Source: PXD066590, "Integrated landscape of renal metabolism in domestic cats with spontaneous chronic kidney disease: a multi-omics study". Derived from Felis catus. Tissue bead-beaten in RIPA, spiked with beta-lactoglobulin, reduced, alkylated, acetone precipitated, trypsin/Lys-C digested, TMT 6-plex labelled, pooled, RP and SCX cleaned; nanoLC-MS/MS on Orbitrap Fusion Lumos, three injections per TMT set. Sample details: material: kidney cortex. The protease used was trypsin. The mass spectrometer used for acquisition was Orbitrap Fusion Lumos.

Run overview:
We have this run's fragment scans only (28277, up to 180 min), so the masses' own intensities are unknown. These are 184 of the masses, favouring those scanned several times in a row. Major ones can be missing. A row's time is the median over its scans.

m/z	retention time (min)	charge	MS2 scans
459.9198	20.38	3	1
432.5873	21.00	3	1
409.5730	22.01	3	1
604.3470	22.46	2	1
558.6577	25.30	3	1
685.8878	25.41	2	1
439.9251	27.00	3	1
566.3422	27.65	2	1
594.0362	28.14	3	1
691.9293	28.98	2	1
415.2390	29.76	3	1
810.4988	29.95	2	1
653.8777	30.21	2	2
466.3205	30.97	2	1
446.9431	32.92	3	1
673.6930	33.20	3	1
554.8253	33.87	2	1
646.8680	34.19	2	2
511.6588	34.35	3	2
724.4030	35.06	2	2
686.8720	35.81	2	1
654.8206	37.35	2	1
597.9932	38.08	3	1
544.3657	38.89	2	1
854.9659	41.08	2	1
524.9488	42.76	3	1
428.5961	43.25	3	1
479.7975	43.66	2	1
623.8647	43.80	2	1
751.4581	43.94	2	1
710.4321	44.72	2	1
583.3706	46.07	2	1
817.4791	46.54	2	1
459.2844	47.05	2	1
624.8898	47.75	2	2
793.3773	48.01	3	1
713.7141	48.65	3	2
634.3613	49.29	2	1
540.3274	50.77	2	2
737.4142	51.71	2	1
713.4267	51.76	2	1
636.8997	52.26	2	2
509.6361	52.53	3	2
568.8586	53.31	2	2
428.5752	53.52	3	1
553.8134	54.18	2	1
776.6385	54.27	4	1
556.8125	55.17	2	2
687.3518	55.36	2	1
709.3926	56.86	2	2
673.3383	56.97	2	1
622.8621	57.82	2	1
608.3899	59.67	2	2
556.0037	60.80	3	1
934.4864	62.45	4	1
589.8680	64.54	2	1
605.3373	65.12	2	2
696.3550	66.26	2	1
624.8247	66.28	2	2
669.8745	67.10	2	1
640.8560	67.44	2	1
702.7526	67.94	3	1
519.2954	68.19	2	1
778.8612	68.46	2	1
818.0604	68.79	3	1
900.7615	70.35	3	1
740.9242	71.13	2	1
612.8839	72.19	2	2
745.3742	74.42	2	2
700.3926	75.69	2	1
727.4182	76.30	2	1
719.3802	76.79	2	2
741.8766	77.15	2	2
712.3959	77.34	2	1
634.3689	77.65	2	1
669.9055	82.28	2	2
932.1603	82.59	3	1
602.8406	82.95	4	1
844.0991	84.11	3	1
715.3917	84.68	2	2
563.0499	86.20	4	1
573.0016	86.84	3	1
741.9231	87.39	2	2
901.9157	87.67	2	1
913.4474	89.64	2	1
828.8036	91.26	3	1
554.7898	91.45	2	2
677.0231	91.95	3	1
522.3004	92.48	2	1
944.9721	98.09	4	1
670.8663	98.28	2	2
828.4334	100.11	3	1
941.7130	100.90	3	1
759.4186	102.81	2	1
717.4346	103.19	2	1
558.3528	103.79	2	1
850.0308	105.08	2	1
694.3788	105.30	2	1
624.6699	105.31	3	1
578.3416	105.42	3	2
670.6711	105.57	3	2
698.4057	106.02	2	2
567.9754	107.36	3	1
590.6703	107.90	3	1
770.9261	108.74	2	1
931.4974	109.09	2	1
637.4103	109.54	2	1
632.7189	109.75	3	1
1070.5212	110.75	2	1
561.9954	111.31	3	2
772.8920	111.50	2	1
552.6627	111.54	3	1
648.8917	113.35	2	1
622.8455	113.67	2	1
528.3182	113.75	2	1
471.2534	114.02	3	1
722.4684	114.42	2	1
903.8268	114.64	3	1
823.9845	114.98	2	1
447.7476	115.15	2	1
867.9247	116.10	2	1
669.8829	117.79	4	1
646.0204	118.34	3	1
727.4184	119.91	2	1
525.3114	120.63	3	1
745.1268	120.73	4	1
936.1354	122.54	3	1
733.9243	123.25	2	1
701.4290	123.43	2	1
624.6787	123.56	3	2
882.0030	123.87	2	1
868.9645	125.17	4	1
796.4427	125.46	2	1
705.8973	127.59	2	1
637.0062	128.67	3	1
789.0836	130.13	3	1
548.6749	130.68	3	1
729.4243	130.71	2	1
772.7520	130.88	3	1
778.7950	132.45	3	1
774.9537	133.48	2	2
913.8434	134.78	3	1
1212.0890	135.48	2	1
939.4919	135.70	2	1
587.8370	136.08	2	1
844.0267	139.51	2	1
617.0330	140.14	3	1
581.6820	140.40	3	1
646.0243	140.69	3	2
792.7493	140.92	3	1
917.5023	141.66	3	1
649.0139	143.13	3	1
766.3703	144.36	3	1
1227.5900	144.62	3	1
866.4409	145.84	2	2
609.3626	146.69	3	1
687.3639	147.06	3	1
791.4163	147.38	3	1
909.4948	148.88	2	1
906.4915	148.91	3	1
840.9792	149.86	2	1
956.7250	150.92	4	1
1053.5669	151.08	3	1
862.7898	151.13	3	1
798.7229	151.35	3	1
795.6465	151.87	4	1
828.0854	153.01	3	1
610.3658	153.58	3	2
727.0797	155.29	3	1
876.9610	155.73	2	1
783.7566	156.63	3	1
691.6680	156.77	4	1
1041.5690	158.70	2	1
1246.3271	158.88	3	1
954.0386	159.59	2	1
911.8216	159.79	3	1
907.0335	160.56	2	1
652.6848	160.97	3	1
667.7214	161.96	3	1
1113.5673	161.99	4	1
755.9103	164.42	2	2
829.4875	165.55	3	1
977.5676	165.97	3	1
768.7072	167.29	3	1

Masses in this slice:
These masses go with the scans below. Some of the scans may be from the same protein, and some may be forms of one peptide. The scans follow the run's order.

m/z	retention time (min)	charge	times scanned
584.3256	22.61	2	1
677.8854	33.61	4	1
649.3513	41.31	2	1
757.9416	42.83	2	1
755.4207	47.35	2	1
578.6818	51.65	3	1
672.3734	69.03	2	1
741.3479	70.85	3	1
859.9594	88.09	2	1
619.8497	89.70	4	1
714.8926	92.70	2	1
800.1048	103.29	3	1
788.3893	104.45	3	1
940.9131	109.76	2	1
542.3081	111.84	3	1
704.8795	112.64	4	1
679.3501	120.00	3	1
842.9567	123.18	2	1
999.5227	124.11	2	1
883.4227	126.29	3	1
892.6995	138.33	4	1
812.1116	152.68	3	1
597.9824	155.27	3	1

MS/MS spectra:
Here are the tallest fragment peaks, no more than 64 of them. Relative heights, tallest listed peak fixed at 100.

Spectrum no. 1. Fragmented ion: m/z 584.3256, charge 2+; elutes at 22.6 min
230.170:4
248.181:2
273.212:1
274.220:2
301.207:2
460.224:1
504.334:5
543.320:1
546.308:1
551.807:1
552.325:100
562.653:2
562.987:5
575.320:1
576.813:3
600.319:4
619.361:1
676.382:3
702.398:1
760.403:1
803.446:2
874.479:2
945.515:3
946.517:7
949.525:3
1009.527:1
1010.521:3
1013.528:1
Peak labels:
y3: 504.334
y4: 619.361
b1: 301.207
y5-CH4SO: 702.398
y6-CH4SO: 803.446
b4-CH4SO: 600.319
a1: 273.212
parent-CH4SO^2: 552.325
parent-H2O^2: 575.320
tag ion: 230.170
Peptide matches:
- (tmt)-ATM(ox)DAGK(tmt) - 90%
Protein: Adenylate kinase 2, mitochondrial (AK2, A0ABI8AP21)

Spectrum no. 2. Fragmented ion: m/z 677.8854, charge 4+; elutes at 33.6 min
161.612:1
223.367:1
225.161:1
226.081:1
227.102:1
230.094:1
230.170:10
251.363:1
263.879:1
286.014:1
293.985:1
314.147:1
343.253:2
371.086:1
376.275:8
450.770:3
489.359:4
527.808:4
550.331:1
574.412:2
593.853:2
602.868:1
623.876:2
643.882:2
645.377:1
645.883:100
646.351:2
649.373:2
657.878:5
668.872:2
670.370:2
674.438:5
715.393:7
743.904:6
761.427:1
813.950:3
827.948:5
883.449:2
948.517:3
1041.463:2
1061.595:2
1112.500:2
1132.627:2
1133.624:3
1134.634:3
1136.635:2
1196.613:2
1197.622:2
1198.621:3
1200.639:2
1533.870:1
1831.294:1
Peak labels:
y1: 376.275
y2: 489.359
y4: 674.438
y6^2: 450.770
y8^2: 527.808
b5^2: 550.331
b6^2: 593.853
b7^2: 657.878
b8^2: 715.393
b9^2: 743.904
b11^2: 827.948
tag ion: 230.170
Peptide matches:
- (tmt)-K(tmt)QQQQSQN(deam)GPAPGPEGQLK(tmt) - 90%
Protein: Nucleobindin-1 (NUCB1, A0ABI8A8E5)

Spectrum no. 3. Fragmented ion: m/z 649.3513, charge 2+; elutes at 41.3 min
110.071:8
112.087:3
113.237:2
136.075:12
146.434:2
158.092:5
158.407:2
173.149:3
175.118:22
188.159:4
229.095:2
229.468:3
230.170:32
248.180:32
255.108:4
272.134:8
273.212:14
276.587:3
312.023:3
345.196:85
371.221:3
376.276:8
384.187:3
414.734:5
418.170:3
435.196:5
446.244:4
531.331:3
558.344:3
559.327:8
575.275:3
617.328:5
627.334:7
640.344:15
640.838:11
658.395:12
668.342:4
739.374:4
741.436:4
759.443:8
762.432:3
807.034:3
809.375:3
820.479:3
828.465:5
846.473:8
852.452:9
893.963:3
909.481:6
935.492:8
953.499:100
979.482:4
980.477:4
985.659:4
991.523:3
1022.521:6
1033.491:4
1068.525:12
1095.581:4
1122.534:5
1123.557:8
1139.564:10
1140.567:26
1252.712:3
Peak labels: nothing assigned
Peptide matches: no peptide assigned

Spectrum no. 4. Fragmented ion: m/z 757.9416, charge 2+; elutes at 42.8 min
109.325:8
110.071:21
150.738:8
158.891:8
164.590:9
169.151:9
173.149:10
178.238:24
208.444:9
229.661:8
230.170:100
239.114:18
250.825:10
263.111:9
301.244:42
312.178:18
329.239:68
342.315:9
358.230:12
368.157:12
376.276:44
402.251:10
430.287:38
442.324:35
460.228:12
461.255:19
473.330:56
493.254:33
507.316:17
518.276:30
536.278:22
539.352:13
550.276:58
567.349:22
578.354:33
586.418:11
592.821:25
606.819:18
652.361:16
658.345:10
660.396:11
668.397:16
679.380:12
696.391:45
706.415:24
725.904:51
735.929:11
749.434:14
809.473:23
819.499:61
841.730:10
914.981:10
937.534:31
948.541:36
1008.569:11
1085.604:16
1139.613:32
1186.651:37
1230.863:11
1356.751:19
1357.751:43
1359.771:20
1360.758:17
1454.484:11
Peak labels:
y1: 376.276
y2: 507.316
y3: 578.354
y4: 706.415
y5: 819.499
y6: 948.541
y7: 1085.604
y8: 1186.651
b1: 329.239
b2: 430.287
b3: 567.349
b4: 696.391
b5: 809.473
b6: 937.534
b7: 1008.569
b8: 1139.613
a1: 301.244
a3: 539.352
a4: 668.397
parent-NH3^2: 749.434
int(TH): 239.114
int(THE): 368.157
imm(H): 110.071
tag ion: 230.170
Peptide matches:
- (tmt)-VTHELQAMK(tmt) - 99%
Protein: AAA+ ATPase domain-containing protein (PSMC3, A0ABI7Z9A9)

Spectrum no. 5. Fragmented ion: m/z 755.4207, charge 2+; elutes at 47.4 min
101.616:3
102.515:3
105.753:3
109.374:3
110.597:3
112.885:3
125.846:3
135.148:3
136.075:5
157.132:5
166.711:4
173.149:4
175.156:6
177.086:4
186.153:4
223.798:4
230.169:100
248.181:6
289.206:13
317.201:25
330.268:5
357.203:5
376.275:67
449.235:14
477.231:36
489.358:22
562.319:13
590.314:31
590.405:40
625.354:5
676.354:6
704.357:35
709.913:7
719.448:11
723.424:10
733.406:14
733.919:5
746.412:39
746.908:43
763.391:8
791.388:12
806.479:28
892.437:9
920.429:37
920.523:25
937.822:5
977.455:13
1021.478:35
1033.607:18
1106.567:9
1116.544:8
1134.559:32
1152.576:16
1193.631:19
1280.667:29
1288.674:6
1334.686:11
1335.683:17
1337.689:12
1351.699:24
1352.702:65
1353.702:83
Peak labels:
y1: 376.275
y2: 489.358
y3: 590.405
y4: 719.448
y5: 806.479
y6: 920.523
y7: 1033.607
y8: 1193.631
b1: 317.201
b2: 477.231
b3: 590.314
b4: 704.357
b5: 791.388
b6: 920.429
b7: 1021.478
b8: 1134.559
b8-H2O: 1116.544
a1: 289.206
a2: 449.235
a3: 562.319
a5: 763.391
a6: 892.437
a8: 1106.567
parent-H2O^2: 746.412
parent-NH3^2: 746.908
tag ion: 230.169
Peptide matches:
- (tmt)-SC(cam)LNSETLK(tmt) - 99%
Protein: X-prolyl aminopeptidase 2 (XPNPEP2, A0ABI7W527)

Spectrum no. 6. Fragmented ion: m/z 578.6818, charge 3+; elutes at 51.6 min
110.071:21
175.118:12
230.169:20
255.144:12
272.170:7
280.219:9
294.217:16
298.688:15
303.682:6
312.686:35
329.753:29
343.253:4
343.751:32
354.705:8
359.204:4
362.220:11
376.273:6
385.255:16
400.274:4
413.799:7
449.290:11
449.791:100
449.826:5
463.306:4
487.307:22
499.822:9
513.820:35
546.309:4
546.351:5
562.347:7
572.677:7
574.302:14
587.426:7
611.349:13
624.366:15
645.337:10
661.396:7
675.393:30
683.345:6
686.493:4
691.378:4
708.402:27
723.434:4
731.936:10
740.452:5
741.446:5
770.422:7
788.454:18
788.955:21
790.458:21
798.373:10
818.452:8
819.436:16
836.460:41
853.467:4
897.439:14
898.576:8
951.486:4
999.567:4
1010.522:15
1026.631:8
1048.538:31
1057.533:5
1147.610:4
Peak labels:
y1: 175.118
y2: 272.170
y3: 385.255
y5: 611.349
y6: 708.402
y6^2: 354.705
y7: 836.460
y8: 951.486
y9: 1048.538
y10: 1147.610
y10^2: 574.302
b1: 587.426
b1^2: 294.217
b2: 686.493
b2^2: 343.751
b4: 898.576
b4^2: 449.791
b5: 1026.631
b5^2: 513.820
b6^2: 562.347
b8^2: 675.393
b9^2: 731.936
y2-NH3: 255.144
y6-NH3: 691.378
y7-H2O: 818.452
y7-NH3: 819.436
parent-H2O^3: 572.677
tag ion: 230.169
Peptide matches:
- (tmt)-K(tmt)VPDQPPELPR - 99%
Protein: Nucleobindin-1 (NUCB1, A0ABI8A8E5)

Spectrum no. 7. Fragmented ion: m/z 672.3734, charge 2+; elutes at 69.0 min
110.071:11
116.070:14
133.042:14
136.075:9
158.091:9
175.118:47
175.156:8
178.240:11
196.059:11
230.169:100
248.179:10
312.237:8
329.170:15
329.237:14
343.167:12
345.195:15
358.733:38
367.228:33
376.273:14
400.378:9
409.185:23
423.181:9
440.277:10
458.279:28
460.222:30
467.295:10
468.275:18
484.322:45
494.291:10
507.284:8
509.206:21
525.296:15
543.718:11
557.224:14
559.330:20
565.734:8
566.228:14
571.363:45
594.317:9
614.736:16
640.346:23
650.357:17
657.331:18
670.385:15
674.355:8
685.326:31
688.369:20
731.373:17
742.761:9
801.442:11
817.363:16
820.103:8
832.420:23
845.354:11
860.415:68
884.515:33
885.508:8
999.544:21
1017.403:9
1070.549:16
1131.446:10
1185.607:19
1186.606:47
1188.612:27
Peak labels:
y1: 175.118
y4: 484.322
y6: 670.385
y8: 884.515
y9: 999.544
b1: 345.195
b2: 460.222
b4: 674.355
b5: 731.373
b6: 860.415
b8: 1070.549
y1-NH3: 158.091
y4-NH3: 467.295
a6: 832.420
tag ion: 230.169
Peptide matches:
- (tmt)-DDITGEPLVR - 99%
Protein: Adenylate kinase 2, mitochondrial (AK2, A0ABI8AP21)

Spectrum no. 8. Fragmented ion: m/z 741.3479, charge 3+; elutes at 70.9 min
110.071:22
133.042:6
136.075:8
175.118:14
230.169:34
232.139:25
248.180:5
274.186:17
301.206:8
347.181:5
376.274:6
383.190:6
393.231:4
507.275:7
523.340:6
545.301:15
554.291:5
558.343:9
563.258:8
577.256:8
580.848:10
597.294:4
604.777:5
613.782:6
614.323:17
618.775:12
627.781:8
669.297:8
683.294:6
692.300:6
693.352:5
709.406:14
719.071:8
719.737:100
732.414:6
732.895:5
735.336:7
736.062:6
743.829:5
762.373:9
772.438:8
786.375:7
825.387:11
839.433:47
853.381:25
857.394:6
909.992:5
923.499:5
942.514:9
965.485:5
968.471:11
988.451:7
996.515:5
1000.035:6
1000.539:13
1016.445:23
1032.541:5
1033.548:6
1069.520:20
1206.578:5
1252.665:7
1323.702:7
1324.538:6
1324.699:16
Peak labels:
y1: 175.118
y2: 232.139
y6: 614.323
y8: 839.433
y9: 968.471
y10: 1069.520
y11: 1206.578
b1: 393.231
b2: 507.275
b3: 693.352
b4: 853.381
b5: 1016.445
b6^2: 577.256
b7^2: 627.781
b8^2: 692.300
y6-NH3: 597.294
b7-H2O^2: 618.775
b8-H2O^2: 683.294
a4: 825.387
a5: 988.451
parent-H2O^3: 735.336
int(PGLD): 383.190
imm(H): 110.071
imm(C(cam)): 133.042
imm(Y): 136.075
tag ion: 230.169
Peptide matches:
- (tmt)-YNWC(cam)YHTEPQPGLDGR - 99%
Protein: Choline dehydrogenase (CHDH, A0ABI7ZAN6)

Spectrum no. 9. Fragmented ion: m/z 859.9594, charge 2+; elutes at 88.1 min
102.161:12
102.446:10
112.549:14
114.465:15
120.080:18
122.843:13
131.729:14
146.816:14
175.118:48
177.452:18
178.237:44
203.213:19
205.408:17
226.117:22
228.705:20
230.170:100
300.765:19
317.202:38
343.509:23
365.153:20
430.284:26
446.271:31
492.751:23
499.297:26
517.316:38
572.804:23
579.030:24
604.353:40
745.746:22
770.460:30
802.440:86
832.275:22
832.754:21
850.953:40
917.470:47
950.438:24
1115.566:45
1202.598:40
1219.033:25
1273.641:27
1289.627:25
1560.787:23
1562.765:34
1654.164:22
Peak labels:
y1: 175.118
y4: 446.271
y10: 1115.566
y11: 1202.598
y12: 1289.627
b1: 317.202
b2: 430.284
b3: 517.316
b4: 604.353
b7: 917.470
b10: 1273.641
parent-H2O^2: 850.953
tag ion: 230.170
Peptide matches:
- (tmt)-SLSSPTDNLELSAR - 99%
Protein: Arf-GAP domain-containing protein (GIT1, A0ABI8ABX5)

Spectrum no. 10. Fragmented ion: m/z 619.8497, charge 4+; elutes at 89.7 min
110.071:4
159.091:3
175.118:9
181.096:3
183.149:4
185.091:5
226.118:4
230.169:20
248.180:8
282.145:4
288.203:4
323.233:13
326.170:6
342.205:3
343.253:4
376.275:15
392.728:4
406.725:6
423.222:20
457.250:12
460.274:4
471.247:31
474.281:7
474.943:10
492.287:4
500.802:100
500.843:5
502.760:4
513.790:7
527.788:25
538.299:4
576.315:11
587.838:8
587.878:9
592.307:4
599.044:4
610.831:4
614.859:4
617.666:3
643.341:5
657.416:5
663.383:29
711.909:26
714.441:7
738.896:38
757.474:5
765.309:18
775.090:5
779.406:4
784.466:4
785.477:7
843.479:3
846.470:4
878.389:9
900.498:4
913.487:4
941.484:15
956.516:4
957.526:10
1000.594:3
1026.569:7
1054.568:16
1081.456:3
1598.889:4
Peak labels:
y1: 376.275
y3^2: 323.233
y6: 1000.594
y6^2: 500.802
y8^2: 614.859
y9^2: 663.383
y10^2: 711.909
y10^3: 474.943
b4^2: 342.205
b5^2: 406.725
b6: 941.484
b6^2: 471.247
b7: 1054.568
b7^2: 527.788
b8^2: 576.315
b11^2: 738.896
y4-NH3: 757.474
y6-NH3^2: 492.287
a6: 913.487
a7: 1026.569
int(PLD): 326.170
int(PPLD): 423.222
tag ion: 230.169
Peptide matches:
- (tmt)-RAPEEELPPLDPEEIRK(tmt) - 99%
Protein: RRM domain-containing protein (A0ABI7ZB41)

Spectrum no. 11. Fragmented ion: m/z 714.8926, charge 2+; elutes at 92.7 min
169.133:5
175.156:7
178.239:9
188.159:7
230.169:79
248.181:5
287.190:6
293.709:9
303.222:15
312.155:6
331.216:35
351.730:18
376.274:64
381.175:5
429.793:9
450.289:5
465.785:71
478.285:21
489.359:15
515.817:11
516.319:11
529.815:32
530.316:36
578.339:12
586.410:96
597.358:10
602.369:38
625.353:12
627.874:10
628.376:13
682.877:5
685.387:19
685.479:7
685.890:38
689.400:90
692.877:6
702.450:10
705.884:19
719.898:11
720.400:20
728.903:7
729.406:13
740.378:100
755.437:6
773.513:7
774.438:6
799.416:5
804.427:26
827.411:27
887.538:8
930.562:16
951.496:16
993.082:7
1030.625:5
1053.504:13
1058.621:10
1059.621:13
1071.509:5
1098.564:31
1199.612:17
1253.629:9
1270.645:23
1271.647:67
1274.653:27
Peak labels:
y1: 376.274
y3: 602.369
y4: 689.400
y5: 804.427
y6: 951.496
y7: 1098.564
b1: 331.216
b2: 478.285
b3: 625.353
b4: 740.378
b5: 827.411
b7: 1053.504
a1: 303.222
a2: 450.289
a3: 597.358
a5: 799.416
parent-H2O^2: 705.884
tag ion: 230.169
Peptide matches:
- (tmt)-TFFDSPEK(tmt) - 99%
Protein: NADH dehydrogenase [ubiquinone] 1 beta subcomplex subunit 5, mitochondrial (A0ABI7XVY1)

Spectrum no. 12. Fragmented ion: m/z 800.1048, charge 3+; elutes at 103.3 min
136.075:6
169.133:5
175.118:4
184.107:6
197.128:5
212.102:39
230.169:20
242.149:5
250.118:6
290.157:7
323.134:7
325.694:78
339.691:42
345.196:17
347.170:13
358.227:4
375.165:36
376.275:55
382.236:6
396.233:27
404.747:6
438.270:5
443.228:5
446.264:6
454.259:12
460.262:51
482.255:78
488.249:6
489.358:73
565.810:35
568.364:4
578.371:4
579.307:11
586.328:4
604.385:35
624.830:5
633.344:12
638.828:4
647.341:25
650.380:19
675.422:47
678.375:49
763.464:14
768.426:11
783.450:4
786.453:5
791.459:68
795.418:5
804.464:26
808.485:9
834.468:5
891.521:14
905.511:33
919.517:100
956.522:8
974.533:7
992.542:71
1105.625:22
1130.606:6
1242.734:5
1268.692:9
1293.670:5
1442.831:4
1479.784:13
Peak labels:
y1: 376.275
y2: 489.358
y3: 604.385
y4: 675.422
y5: 804.464
y6: 905.511
y7: 992.542
y8: 1105.625
y9: 1268.692
y11: 1479.784
b1: 345.196
b2: 482.255
b3: 579.307
b3^2: 290.157
b4: 678.375
b4^2: 339.691
b5: 791.459
b5^2: 396.233
b6: 919.517
b6^2: 460.262
b8: 1130.606
b8^2: 565.810
b9: 1293.670
b9^2: 647.341
y5-H2O: 786.453
y7-H2O: 974.533
y12-H2O^2: 795.418
b9-NH3^2: 638.828
a2: 454.259
a4: 650.380
a5: 763.464
a6: 891.521
int(PV-CO): 169.133
int(PN-CO): 184.107
int(PV): 197.128
int(PN): 212.102
int(IQ): 242.149
int(PNY): 375.165
int(PVIQ): 438.270
int(PNYL): 488.249
imm(Y): 136.075
tag ion: 230.169
Peptide matches:
- (tmt)-DHPVIQPNYLSTEADIK(tmt) - 99%
Protein: Choline dehydrogenase (CHDH, A0ABI7ZAN6)

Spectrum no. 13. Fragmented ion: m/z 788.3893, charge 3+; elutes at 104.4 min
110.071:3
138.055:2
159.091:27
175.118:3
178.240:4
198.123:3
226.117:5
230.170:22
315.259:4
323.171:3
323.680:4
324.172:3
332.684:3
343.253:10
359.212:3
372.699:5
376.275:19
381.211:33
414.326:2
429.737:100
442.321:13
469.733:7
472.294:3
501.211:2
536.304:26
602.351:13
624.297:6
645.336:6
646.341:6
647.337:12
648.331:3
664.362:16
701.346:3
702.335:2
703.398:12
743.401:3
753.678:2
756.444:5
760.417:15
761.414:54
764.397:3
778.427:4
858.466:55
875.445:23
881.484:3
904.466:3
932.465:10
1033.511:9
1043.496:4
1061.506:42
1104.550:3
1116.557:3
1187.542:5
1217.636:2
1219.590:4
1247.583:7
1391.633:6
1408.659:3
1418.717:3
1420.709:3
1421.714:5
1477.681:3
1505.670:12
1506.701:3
Peak labels:
y1: 376.275
y2: 536.304
y3: 664.362
y3^2: 332.684
y4: 761.414
y4^2: 381.211
y5: 858.466
y5^2: 429.737
y8: 1116.557
b1: 343.253
b2: 442.321
b3: 602.351
b4: 703.398
b5: 760.417
b6: 875.445
b7: 932.465
b8: 1061.506
b9: 1247.583
b11: 1391.633
b12: 1505.670
y3-NH3: 647.337
y3-NH3^2: 324.172
y4-H2O: 743.401
y4-NH3^2: 372.699
b8-H2O: 1043.496
a1: 315.259
a2: 414.326
a7: 904.466
a8: 1033.511
a9: 1219.590
a12: 1477.681
int(PQ-CO): 198.123
int(PQ): 226.117
int(PPQ): 323.171
imm(W): 159.091
tag ion: 230.170
Peptide matches:
- (tmt)-LVC(cam)TGN(deam)GEWSGNPPQC(cam)K(tmt) - 99%
Protein: Membrane cofactor protein (LOC102899273, A0ABI7W837)

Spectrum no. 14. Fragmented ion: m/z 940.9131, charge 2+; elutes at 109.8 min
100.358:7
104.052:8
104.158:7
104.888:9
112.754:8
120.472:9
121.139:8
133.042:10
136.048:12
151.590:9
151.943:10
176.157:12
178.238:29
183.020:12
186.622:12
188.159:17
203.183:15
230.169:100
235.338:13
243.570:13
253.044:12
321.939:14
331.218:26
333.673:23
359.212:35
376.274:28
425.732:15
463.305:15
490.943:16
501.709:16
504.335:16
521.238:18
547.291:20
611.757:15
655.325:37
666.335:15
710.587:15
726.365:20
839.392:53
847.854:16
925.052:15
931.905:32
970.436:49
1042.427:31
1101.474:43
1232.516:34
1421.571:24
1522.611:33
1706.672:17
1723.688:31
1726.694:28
Peak labels:
y8: 1042.427
y11: 1421.571
y12: 1522.611
b1: 359.212
b3: 547.291
b5: 839.392
b6: 970.436
b7: 1101.474
b8: 1232.516
a1: 331.218
parent-H2O^2: 931.905
imm(M): 104.052
imm(C(cam)): 133.042
tag ion: 230.169
Peptide matches:
- (tmt)-ETSYEMMMQC(cam)VSR - 99%
Protein: Mitochondrial carrier 1 (MTCH1, A0ABI7Z5P4)

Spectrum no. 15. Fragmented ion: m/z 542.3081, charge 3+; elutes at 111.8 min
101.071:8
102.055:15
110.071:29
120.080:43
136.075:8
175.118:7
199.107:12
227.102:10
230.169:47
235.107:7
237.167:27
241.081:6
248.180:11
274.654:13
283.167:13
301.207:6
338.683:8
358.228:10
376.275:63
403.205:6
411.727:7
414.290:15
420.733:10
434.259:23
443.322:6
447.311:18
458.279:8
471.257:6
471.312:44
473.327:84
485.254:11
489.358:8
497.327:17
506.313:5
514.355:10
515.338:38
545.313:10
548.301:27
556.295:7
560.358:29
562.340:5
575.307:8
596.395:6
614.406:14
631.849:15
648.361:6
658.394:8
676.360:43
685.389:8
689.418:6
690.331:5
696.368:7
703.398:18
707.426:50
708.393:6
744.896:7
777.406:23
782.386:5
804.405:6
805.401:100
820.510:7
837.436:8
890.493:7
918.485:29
Peak labels:
y1: 376.275
y2: 473.327
y2^2: 237.167
y3: 560.358
y4: 707.426
y5: 820.510
b2: 434.259
b3: 548.301
b4: 676.360
b5: 805.401
b6: 918.485
y4-H2O: 689.418
a4: 648.361
a5: 777.406
a6: 890.493
int(FS): 235.107
imm(Q): 101.071
imm(E): 102.055
imm(F): 120.080
tag ion: 230.169
Peptide matches:
- (tmt)-GFNQEIFSPK(tmt) - 99%
Protein: Fel d 7 allergen (E5D2Z5)

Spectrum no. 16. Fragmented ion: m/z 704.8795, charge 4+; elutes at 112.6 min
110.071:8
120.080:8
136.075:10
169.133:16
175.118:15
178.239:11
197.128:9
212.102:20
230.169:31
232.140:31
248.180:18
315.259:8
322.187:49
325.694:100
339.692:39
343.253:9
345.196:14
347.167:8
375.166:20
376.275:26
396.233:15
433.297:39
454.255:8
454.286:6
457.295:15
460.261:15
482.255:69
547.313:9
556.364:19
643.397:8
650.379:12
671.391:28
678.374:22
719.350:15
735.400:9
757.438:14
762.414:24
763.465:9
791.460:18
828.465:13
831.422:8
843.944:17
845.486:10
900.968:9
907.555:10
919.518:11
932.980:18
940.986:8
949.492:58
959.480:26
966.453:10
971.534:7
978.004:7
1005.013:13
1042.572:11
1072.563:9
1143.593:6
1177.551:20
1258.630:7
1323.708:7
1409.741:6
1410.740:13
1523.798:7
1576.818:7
Compared with scan 12, the neutral mass is about 418.20 Da heavier. Shared peaks include that scan's b1, b2, b4, b4^2, b5, b5^2, b6 and b6^2. Moved by the same mass: scan 12's y2 to 907.555 (y5 here), y6 to 1323.708 (y9 here), y7 to 1410.740 (y10 here).
Peak labels:
y1: 175.118
y2: 322.187
y5: 907.555
y7^2: 547.313
y9: 1323.708
y10: 1410.740
y11^2: 762.414
y12^2: 843.944
y13^2: 900.968
y14^2: 949.492
b1: 345.196
b2: 482.255
b4: 678.374
b4^2: 339.692
b5: 791.460
b5^2: 396.233
b6: 919.518
b6^2: 460.261
y14-NH3^2: 940.986
y15-NH3^2: 1005.013
b12-H2O: 1576.818
a4: 650.379
a5: 763.465
int(PV-CO): 169.133
int(PV): 197.128
int(PN): 212.102
int(PNY): 375.166
imm(H): 110.071
imm(F): 120.080
imm(Y): 136.075
tag ion: 230.169
Peptide matches:
- (tmt)-DHPVIQPNYLSTEADIK(tmt)DFR - 99%
Protein: Choline dehydrogenase (CHDH, A0ABI7ZAN6)

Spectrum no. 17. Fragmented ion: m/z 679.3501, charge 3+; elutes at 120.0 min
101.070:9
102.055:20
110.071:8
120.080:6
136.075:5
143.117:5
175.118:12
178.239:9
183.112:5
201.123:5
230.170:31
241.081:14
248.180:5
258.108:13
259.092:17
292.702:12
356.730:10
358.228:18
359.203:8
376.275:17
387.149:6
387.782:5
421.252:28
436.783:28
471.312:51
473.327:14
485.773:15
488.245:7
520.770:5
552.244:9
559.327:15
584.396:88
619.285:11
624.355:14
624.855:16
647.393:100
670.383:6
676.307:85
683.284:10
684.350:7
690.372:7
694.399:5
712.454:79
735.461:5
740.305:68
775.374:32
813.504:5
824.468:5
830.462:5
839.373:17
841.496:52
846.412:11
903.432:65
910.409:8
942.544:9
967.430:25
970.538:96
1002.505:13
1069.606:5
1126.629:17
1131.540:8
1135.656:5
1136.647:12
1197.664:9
Peak labels:
y1: 175.118
y4: 552.244
y5: 683.284
y6: 740.305
y7: 839.373
y8: 910.409
y9: 967.430
b1: 358.228
b2: 471.312
b3: 584.396
b4: 712.454
b5: 841.496
b6: 970.538
b7: 1069.606
b8: 1126.629
b9: 1197.664
y3-CH4SO: 359.203
y4-CH4SO: 488.245
y5-CH4SO: 619.285
y6-CH4SO: 676.307
y7-CH4SO: 775.374
y8-CH4SO: 846.412
y9-CH4SO: 903.432
y10-CH4SO: 1002.505
y11-CH4SO: 1131.540
b5-NH3: 824.468
a5: 813.504
a6: 942.544
int(EE-H2O): 241.081
int(QE): 258.108
int(EE): 259.092
int(QEE): 387.149
imm(Q): 101.070
imm(E): 102.055
tag ion: 230.170
Peptide matches:
- (tmt)-QLLQEEVGAVGMETM(ox)R - 95%
Protein: D-lactate dehydrogenase (cytochrome) (LDHD, A0ABI7W2A6)

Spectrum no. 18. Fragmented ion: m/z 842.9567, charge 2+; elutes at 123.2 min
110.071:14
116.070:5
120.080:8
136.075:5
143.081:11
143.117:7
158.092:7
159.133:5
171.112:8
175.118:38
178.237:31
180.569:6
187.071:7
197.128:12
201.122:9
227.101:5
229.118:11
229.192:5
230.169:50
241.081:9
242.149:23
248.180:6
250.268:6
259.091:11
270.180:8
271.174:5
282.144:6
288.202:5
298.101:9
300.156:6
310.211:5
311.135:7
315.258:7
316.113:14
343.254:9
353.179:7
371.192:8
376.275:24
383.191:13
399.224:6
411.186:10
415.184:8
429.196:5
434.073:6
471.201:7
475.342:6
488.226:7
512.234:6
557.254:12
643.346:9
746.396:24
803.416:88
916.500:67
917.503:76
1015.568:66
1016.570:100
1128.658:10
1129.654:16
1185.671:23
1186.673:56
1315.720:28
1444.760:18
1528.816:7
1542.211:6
Peak labels: nothing assigned
Peptide matches: no reliable match

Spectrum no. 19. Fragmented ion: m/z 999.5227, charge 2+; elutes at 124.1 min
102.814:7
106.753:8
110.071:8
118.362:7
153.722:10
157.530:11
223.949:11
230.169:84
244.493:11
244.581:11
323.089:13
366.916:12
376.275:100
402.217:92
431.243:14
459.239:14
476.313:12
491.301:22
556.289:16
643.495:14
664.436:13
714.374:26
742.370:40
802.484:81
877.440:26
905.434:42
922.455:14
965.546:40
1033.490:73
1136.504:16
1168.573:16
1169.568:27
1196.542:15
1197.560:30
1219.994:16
Peak labels:
y1: 376.275
y2: 491.301
y5: 802.484
y6: 965.546
b2: 402.217
b3: 459.239
b4: 556.289
b5: 742.370
b6: 905.434
b7: 1033.490
a3: 431.243
a5: 714.374
a6: 877.440
tag ion: 230.169
Peptide matches:
- (tmt)-GDGPWYQYPTIDK(tmt) - 99%
Protein: NADH dehydrogenase [ubiquinone] 1 beta subcomplex subunit 5, mitochondrial (A0ABI7XVY1)

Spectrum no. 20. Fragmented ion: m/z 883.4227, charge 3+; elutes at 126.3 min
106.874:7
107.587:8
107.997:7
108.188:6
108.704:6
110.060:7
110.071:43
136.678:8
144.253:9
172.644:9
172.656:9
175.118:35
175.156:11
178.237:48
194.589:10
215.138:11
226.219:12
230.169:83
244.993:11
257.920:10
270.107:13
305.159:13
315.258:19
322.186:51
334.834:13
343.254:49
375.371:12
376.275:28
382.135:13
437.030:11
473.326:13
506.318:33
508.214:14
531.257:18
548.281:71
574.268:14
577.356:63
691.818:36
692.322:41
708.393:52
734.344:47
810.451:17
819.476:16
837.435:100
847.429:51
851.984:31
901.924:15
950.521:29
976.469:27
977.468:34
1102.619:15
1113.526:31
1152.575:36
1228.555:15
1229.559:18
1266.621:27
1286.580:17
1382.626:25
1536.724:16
Peak labels:
y1: 175.118
y2: 322.186
y4: 548.281
y6: 734.344
y7: 847.429
y8: 976.469
y9: 1113.526
y10: 1228.555
y12: 1382.626
y12^2: 691.818
b1: 343.254
b2: 506.318
b3: 577.356
b4: 708.393
b5: 837.435
b6: 950.521
b8: 1152.575
b9: 1266.621
y2-NH3: 305.159
y4-NH3: 531.257
b16-H2O^2: 977.468
a1: 315.258
int(PGD): 270.107
int(DHE): 382.135
imm(H): 110.071
tag ion: 230.169
y12^2 isotope: 692.322
y10 isotope: 1229.559
Peptide matches:
- (tmt)-IYAMEISDNPGDHELGEPEFR - 99%
Protein: AE binding protein 1 (AEBP1, A0ABI7XDB0)

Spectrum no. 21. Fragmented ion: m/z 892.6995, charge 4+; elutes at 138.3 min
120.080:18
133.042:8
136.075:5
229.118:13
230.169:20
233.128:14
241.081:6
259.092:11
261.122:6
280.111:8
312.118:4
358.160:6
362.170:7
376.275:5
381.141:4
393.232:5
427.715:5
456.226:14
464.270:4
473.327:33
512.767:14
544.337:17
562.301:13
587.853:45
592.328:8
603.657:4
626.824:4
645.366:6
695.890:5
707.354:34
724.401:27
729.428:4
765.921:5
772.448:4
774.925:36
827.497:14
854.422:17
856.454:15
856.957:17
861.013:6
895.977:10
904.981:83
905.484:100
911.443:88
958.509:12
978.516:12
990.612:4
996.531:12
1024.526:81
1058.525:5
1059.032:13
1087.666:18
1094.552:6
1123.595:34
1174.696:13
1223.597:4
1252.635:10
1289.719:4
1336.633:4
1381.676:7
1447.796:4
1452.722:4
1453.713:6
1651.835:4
Peak labels:
y1: 376.275
y2: 473.327
y4: 990.612
y5: 1087.666
y5^2: 544.337
y6: 1174.696
y6^2: 587.853
y7: 1289.719
y7^2: 645.366
y8^2: 695.890
y9: 1447.796
y9^2: 724.401
y10^2: 774.925
y11^2: 856.454
y12^2: 904.981
y12^3: 603.657
y13^2: 978.516
y14^2: 1058.525
b1: 393.232
b2: 464.270
b3: 592.328
b4: 707.354
b5: 854.422
b6: 911.443
b7: 1024.526
b8: 1123.595
b9: 1252.635
b10: 1381.676
b11: 1452.722
y10-H2O^2: 765.921
y12-H2O^2: 895.977
a7: 996.531
int(VE): 229.118
int(PY-CO): 233.128
int(EE-H2O): 241.081
int(EE): 259.092
int(PY): 261.122
int(VEE): 358.160
int(PYT): 362.170
imm(F): 120.080
imm(C(cam)): 133.042
imm(Y): 136.075
tag ion: 230.169
y11^2 isotope: 856.957
y12^2 isotope: 905.484
b11 isotope: 1453.713
Peptide matches:
- (tmt)-YAQDFGLVEEAC(cam)FPYTGTDSPC(cam)K(tmt)PK(tmt) - 99%
Protein: Dipeptidyl peptidase 1 (CTSC, A0ABI7Y3X7)

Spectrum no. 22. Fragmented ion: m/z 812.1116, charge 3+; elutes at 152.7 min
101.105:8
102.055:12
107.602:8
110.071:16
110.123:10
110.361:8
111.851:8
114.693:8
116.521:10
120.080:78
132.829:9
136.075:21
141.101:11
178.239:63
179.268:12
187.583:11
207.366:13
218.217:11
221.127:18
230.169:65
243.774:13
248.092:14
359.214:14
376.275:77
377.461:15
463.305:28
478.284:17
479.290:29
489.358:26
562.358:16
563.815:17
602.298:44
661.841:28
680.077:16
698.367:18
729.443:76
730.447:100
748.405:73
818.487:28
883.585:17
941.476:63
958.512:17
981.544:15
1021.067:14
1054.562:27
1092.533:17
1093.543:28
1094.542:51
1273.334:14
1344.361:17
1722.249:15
Peak labels:
y1: 376.275
y2: 489.358
y5: 818.487
y6: 981.544
b1: 359.214
b3: 602.298
b6: 941.476
b7: 1054.562
imm(E): 102.055
imm(Y): 136.075
tag ion: 230.169
Peptide matches:
- (tmt)-EQDPLELANTLYNNTIK(tmt) - 99%
Protein: Deoxyribonuclease TATDN1 (TATDN1, A0ABI7YKW8)

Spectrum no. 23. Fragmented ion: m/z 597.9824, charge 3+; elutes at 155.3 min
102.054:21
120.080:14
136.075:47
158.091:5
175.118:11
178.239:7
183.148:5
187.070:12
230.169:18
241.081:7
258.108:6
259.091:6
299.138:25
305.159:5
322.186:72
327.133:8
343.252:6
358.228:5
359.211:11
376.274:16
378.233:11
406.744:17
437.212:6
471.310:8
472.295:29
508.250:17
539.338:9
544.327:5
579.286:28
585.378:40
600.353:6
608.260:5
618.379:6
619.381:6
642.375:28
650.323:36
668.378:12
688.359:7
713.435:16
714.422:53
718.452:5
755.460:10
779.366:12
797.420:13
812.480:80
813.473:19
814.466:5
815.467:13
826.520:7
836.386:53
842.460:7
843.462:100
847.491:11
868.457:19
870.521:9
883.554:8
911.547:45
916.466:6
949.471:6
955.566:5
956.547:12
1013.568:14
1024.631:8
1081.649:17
Peak labels:
y1: 175.118
y2: 322.186
y3: 437.212
y4: 508.250
y5: 579.286
y6: 650.323
y7: 779.366
y8: 836.386
y9: 949.471
b1: 359.211
b2: 472.295
b3: 585.378
b4: 714.422
b5: 843.462
b6: 956.547
b7: 1013.568
y1-NH3: 158.091
y2-NH3: 305.159
a5: 815.467
int(GE): 187.070
int(EE-H2O): 241.081
int(GEA): 258.108
int(EE): 259.091
imm(E): 102.054
imm(F): 120.080
tag ion: 230.169
Peptide matches:
- (tmt)-ELIEELGEAAADFR - 99%
Protein: U8 snoRNA-decapping enzyme (NUDT16, A0ABI7ZD74)

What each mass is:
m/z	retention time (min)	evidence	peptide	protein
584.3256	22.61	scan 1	(tmt)-ATM(ox)DAGK(tmt)	AK2
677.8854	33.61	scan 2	(tmt)-K(tmt)QQQQSQN(deam)GPAPGPEGQLK(tmt)	NUCB1
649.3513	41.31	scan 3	unassigned	-
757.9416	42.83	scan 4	(tmt)-VTHELQAMK(tmt)	PSMC3
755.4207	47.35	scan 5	(tmt)-SC(cam)LNSETLK(tmt)	XPNPEP2
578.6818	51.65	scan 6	(tmt)-K(tmt)VPDQPPELPR	NUCB1
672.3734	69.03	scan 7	(tmt)-DDITGEPLVR	AK2
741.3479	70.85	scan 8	(tmt)-YNWC(cam)YHTEPQPGLDGR	CHDH
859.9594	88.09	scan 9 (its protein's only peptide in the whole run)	(tmt)-SLSSPTDNLELSAR	GIT1 (rests on one peptide)
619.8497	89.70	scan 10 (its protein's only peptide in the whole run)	(tmt)-RAPEEELPPLDPEEIRK(tmt)	RRM domain-containing protein (A0ABI7ZB41) (rests on one peptide)
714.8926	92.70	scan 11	(tmt)-TFFDSPEK(tmt)	NADH dehydrogenase [ubiquinone] 1 beta subcomplex subunit 5, mitochondrial (A0ABI7XVY1)
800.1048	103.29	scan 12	(tmt)-DHPVIQPNYLSTEADIK(tmt)	CHDH
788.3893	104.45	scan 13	(tmt)-LVC(cam)TGN(deam)GEWSGNPPQC(cam)K(tmt)	Membrane cofactor protein (A0ABI7W837)
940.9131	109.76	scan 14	(tmt)-ETSYEMMMQC(cam)VSR	MTCH1
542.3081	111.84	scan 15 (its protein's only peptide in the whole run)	(tmt)-GFNQEIFSPK(tmt)	Fel d 7 allergen (E5D2Z5) (rests on one peptide)
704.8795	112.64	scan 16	(tmt)-DHPVIQPNYLSTEADIK(tmt)DFR	CHDH
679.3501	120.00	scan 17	(tmt)-QLLQEEVGAVGMETM(ox)R	LDHD
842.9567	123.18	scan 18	unassigned	-
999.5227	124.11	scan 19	(tmt)-GDGPWYQYPTIDK(tmt)	NADH dehydrogenase [ubiquinone] 1 beta subcomplex subunit 5, mitochondrial (A0ABI7XVY1)
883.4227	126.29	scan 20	(tmt)-IYAMEISDNPGDHELGEPEFR	AEBP1
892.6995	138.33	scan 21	(tmt)-YAQDFGLVEEAC(cam)FPYTGTDSPC(cam)K(tmt)PK(tmt)	CTSC
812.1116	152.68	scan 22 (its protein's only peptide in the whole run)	(tmt)-EQDPLELANTLYNNTIK(tmt)	TATDN1 (rests on one peptide)
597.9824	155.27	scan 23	(tmt)-ELIEELGEAAADFR	NUDT16

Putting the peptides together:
- Scans 1 and 7: 2 peptides of Adenylate kinase 2, mitochondrial (AK2, A0ABI8AP21). These scans cover residues 68-74 and 167-176 of its 302 residues.
- Scans 2 and 6: 2 peptides of Nucleobindin-1 (NUCB1, A0ABI8A8E5). These scans cover residues 404-422 and 448-458 of its 464 residues.
- Scans 8, 12 and 16: 3 peptides of Choline dehydrogenase (CHDH, A0ABI7ZAN6). These scans cover residues 133-148 and 474-493 of its 624 residues.
- Scans 11 and 19: 2 peptides of NADH dehydrogenase [ubiquinone] 1 beta subcomplex subunit 5, mitochondrial (A0ABI7XVY1). These scans cover residues 177-184 and 217-229 of its 242 residues.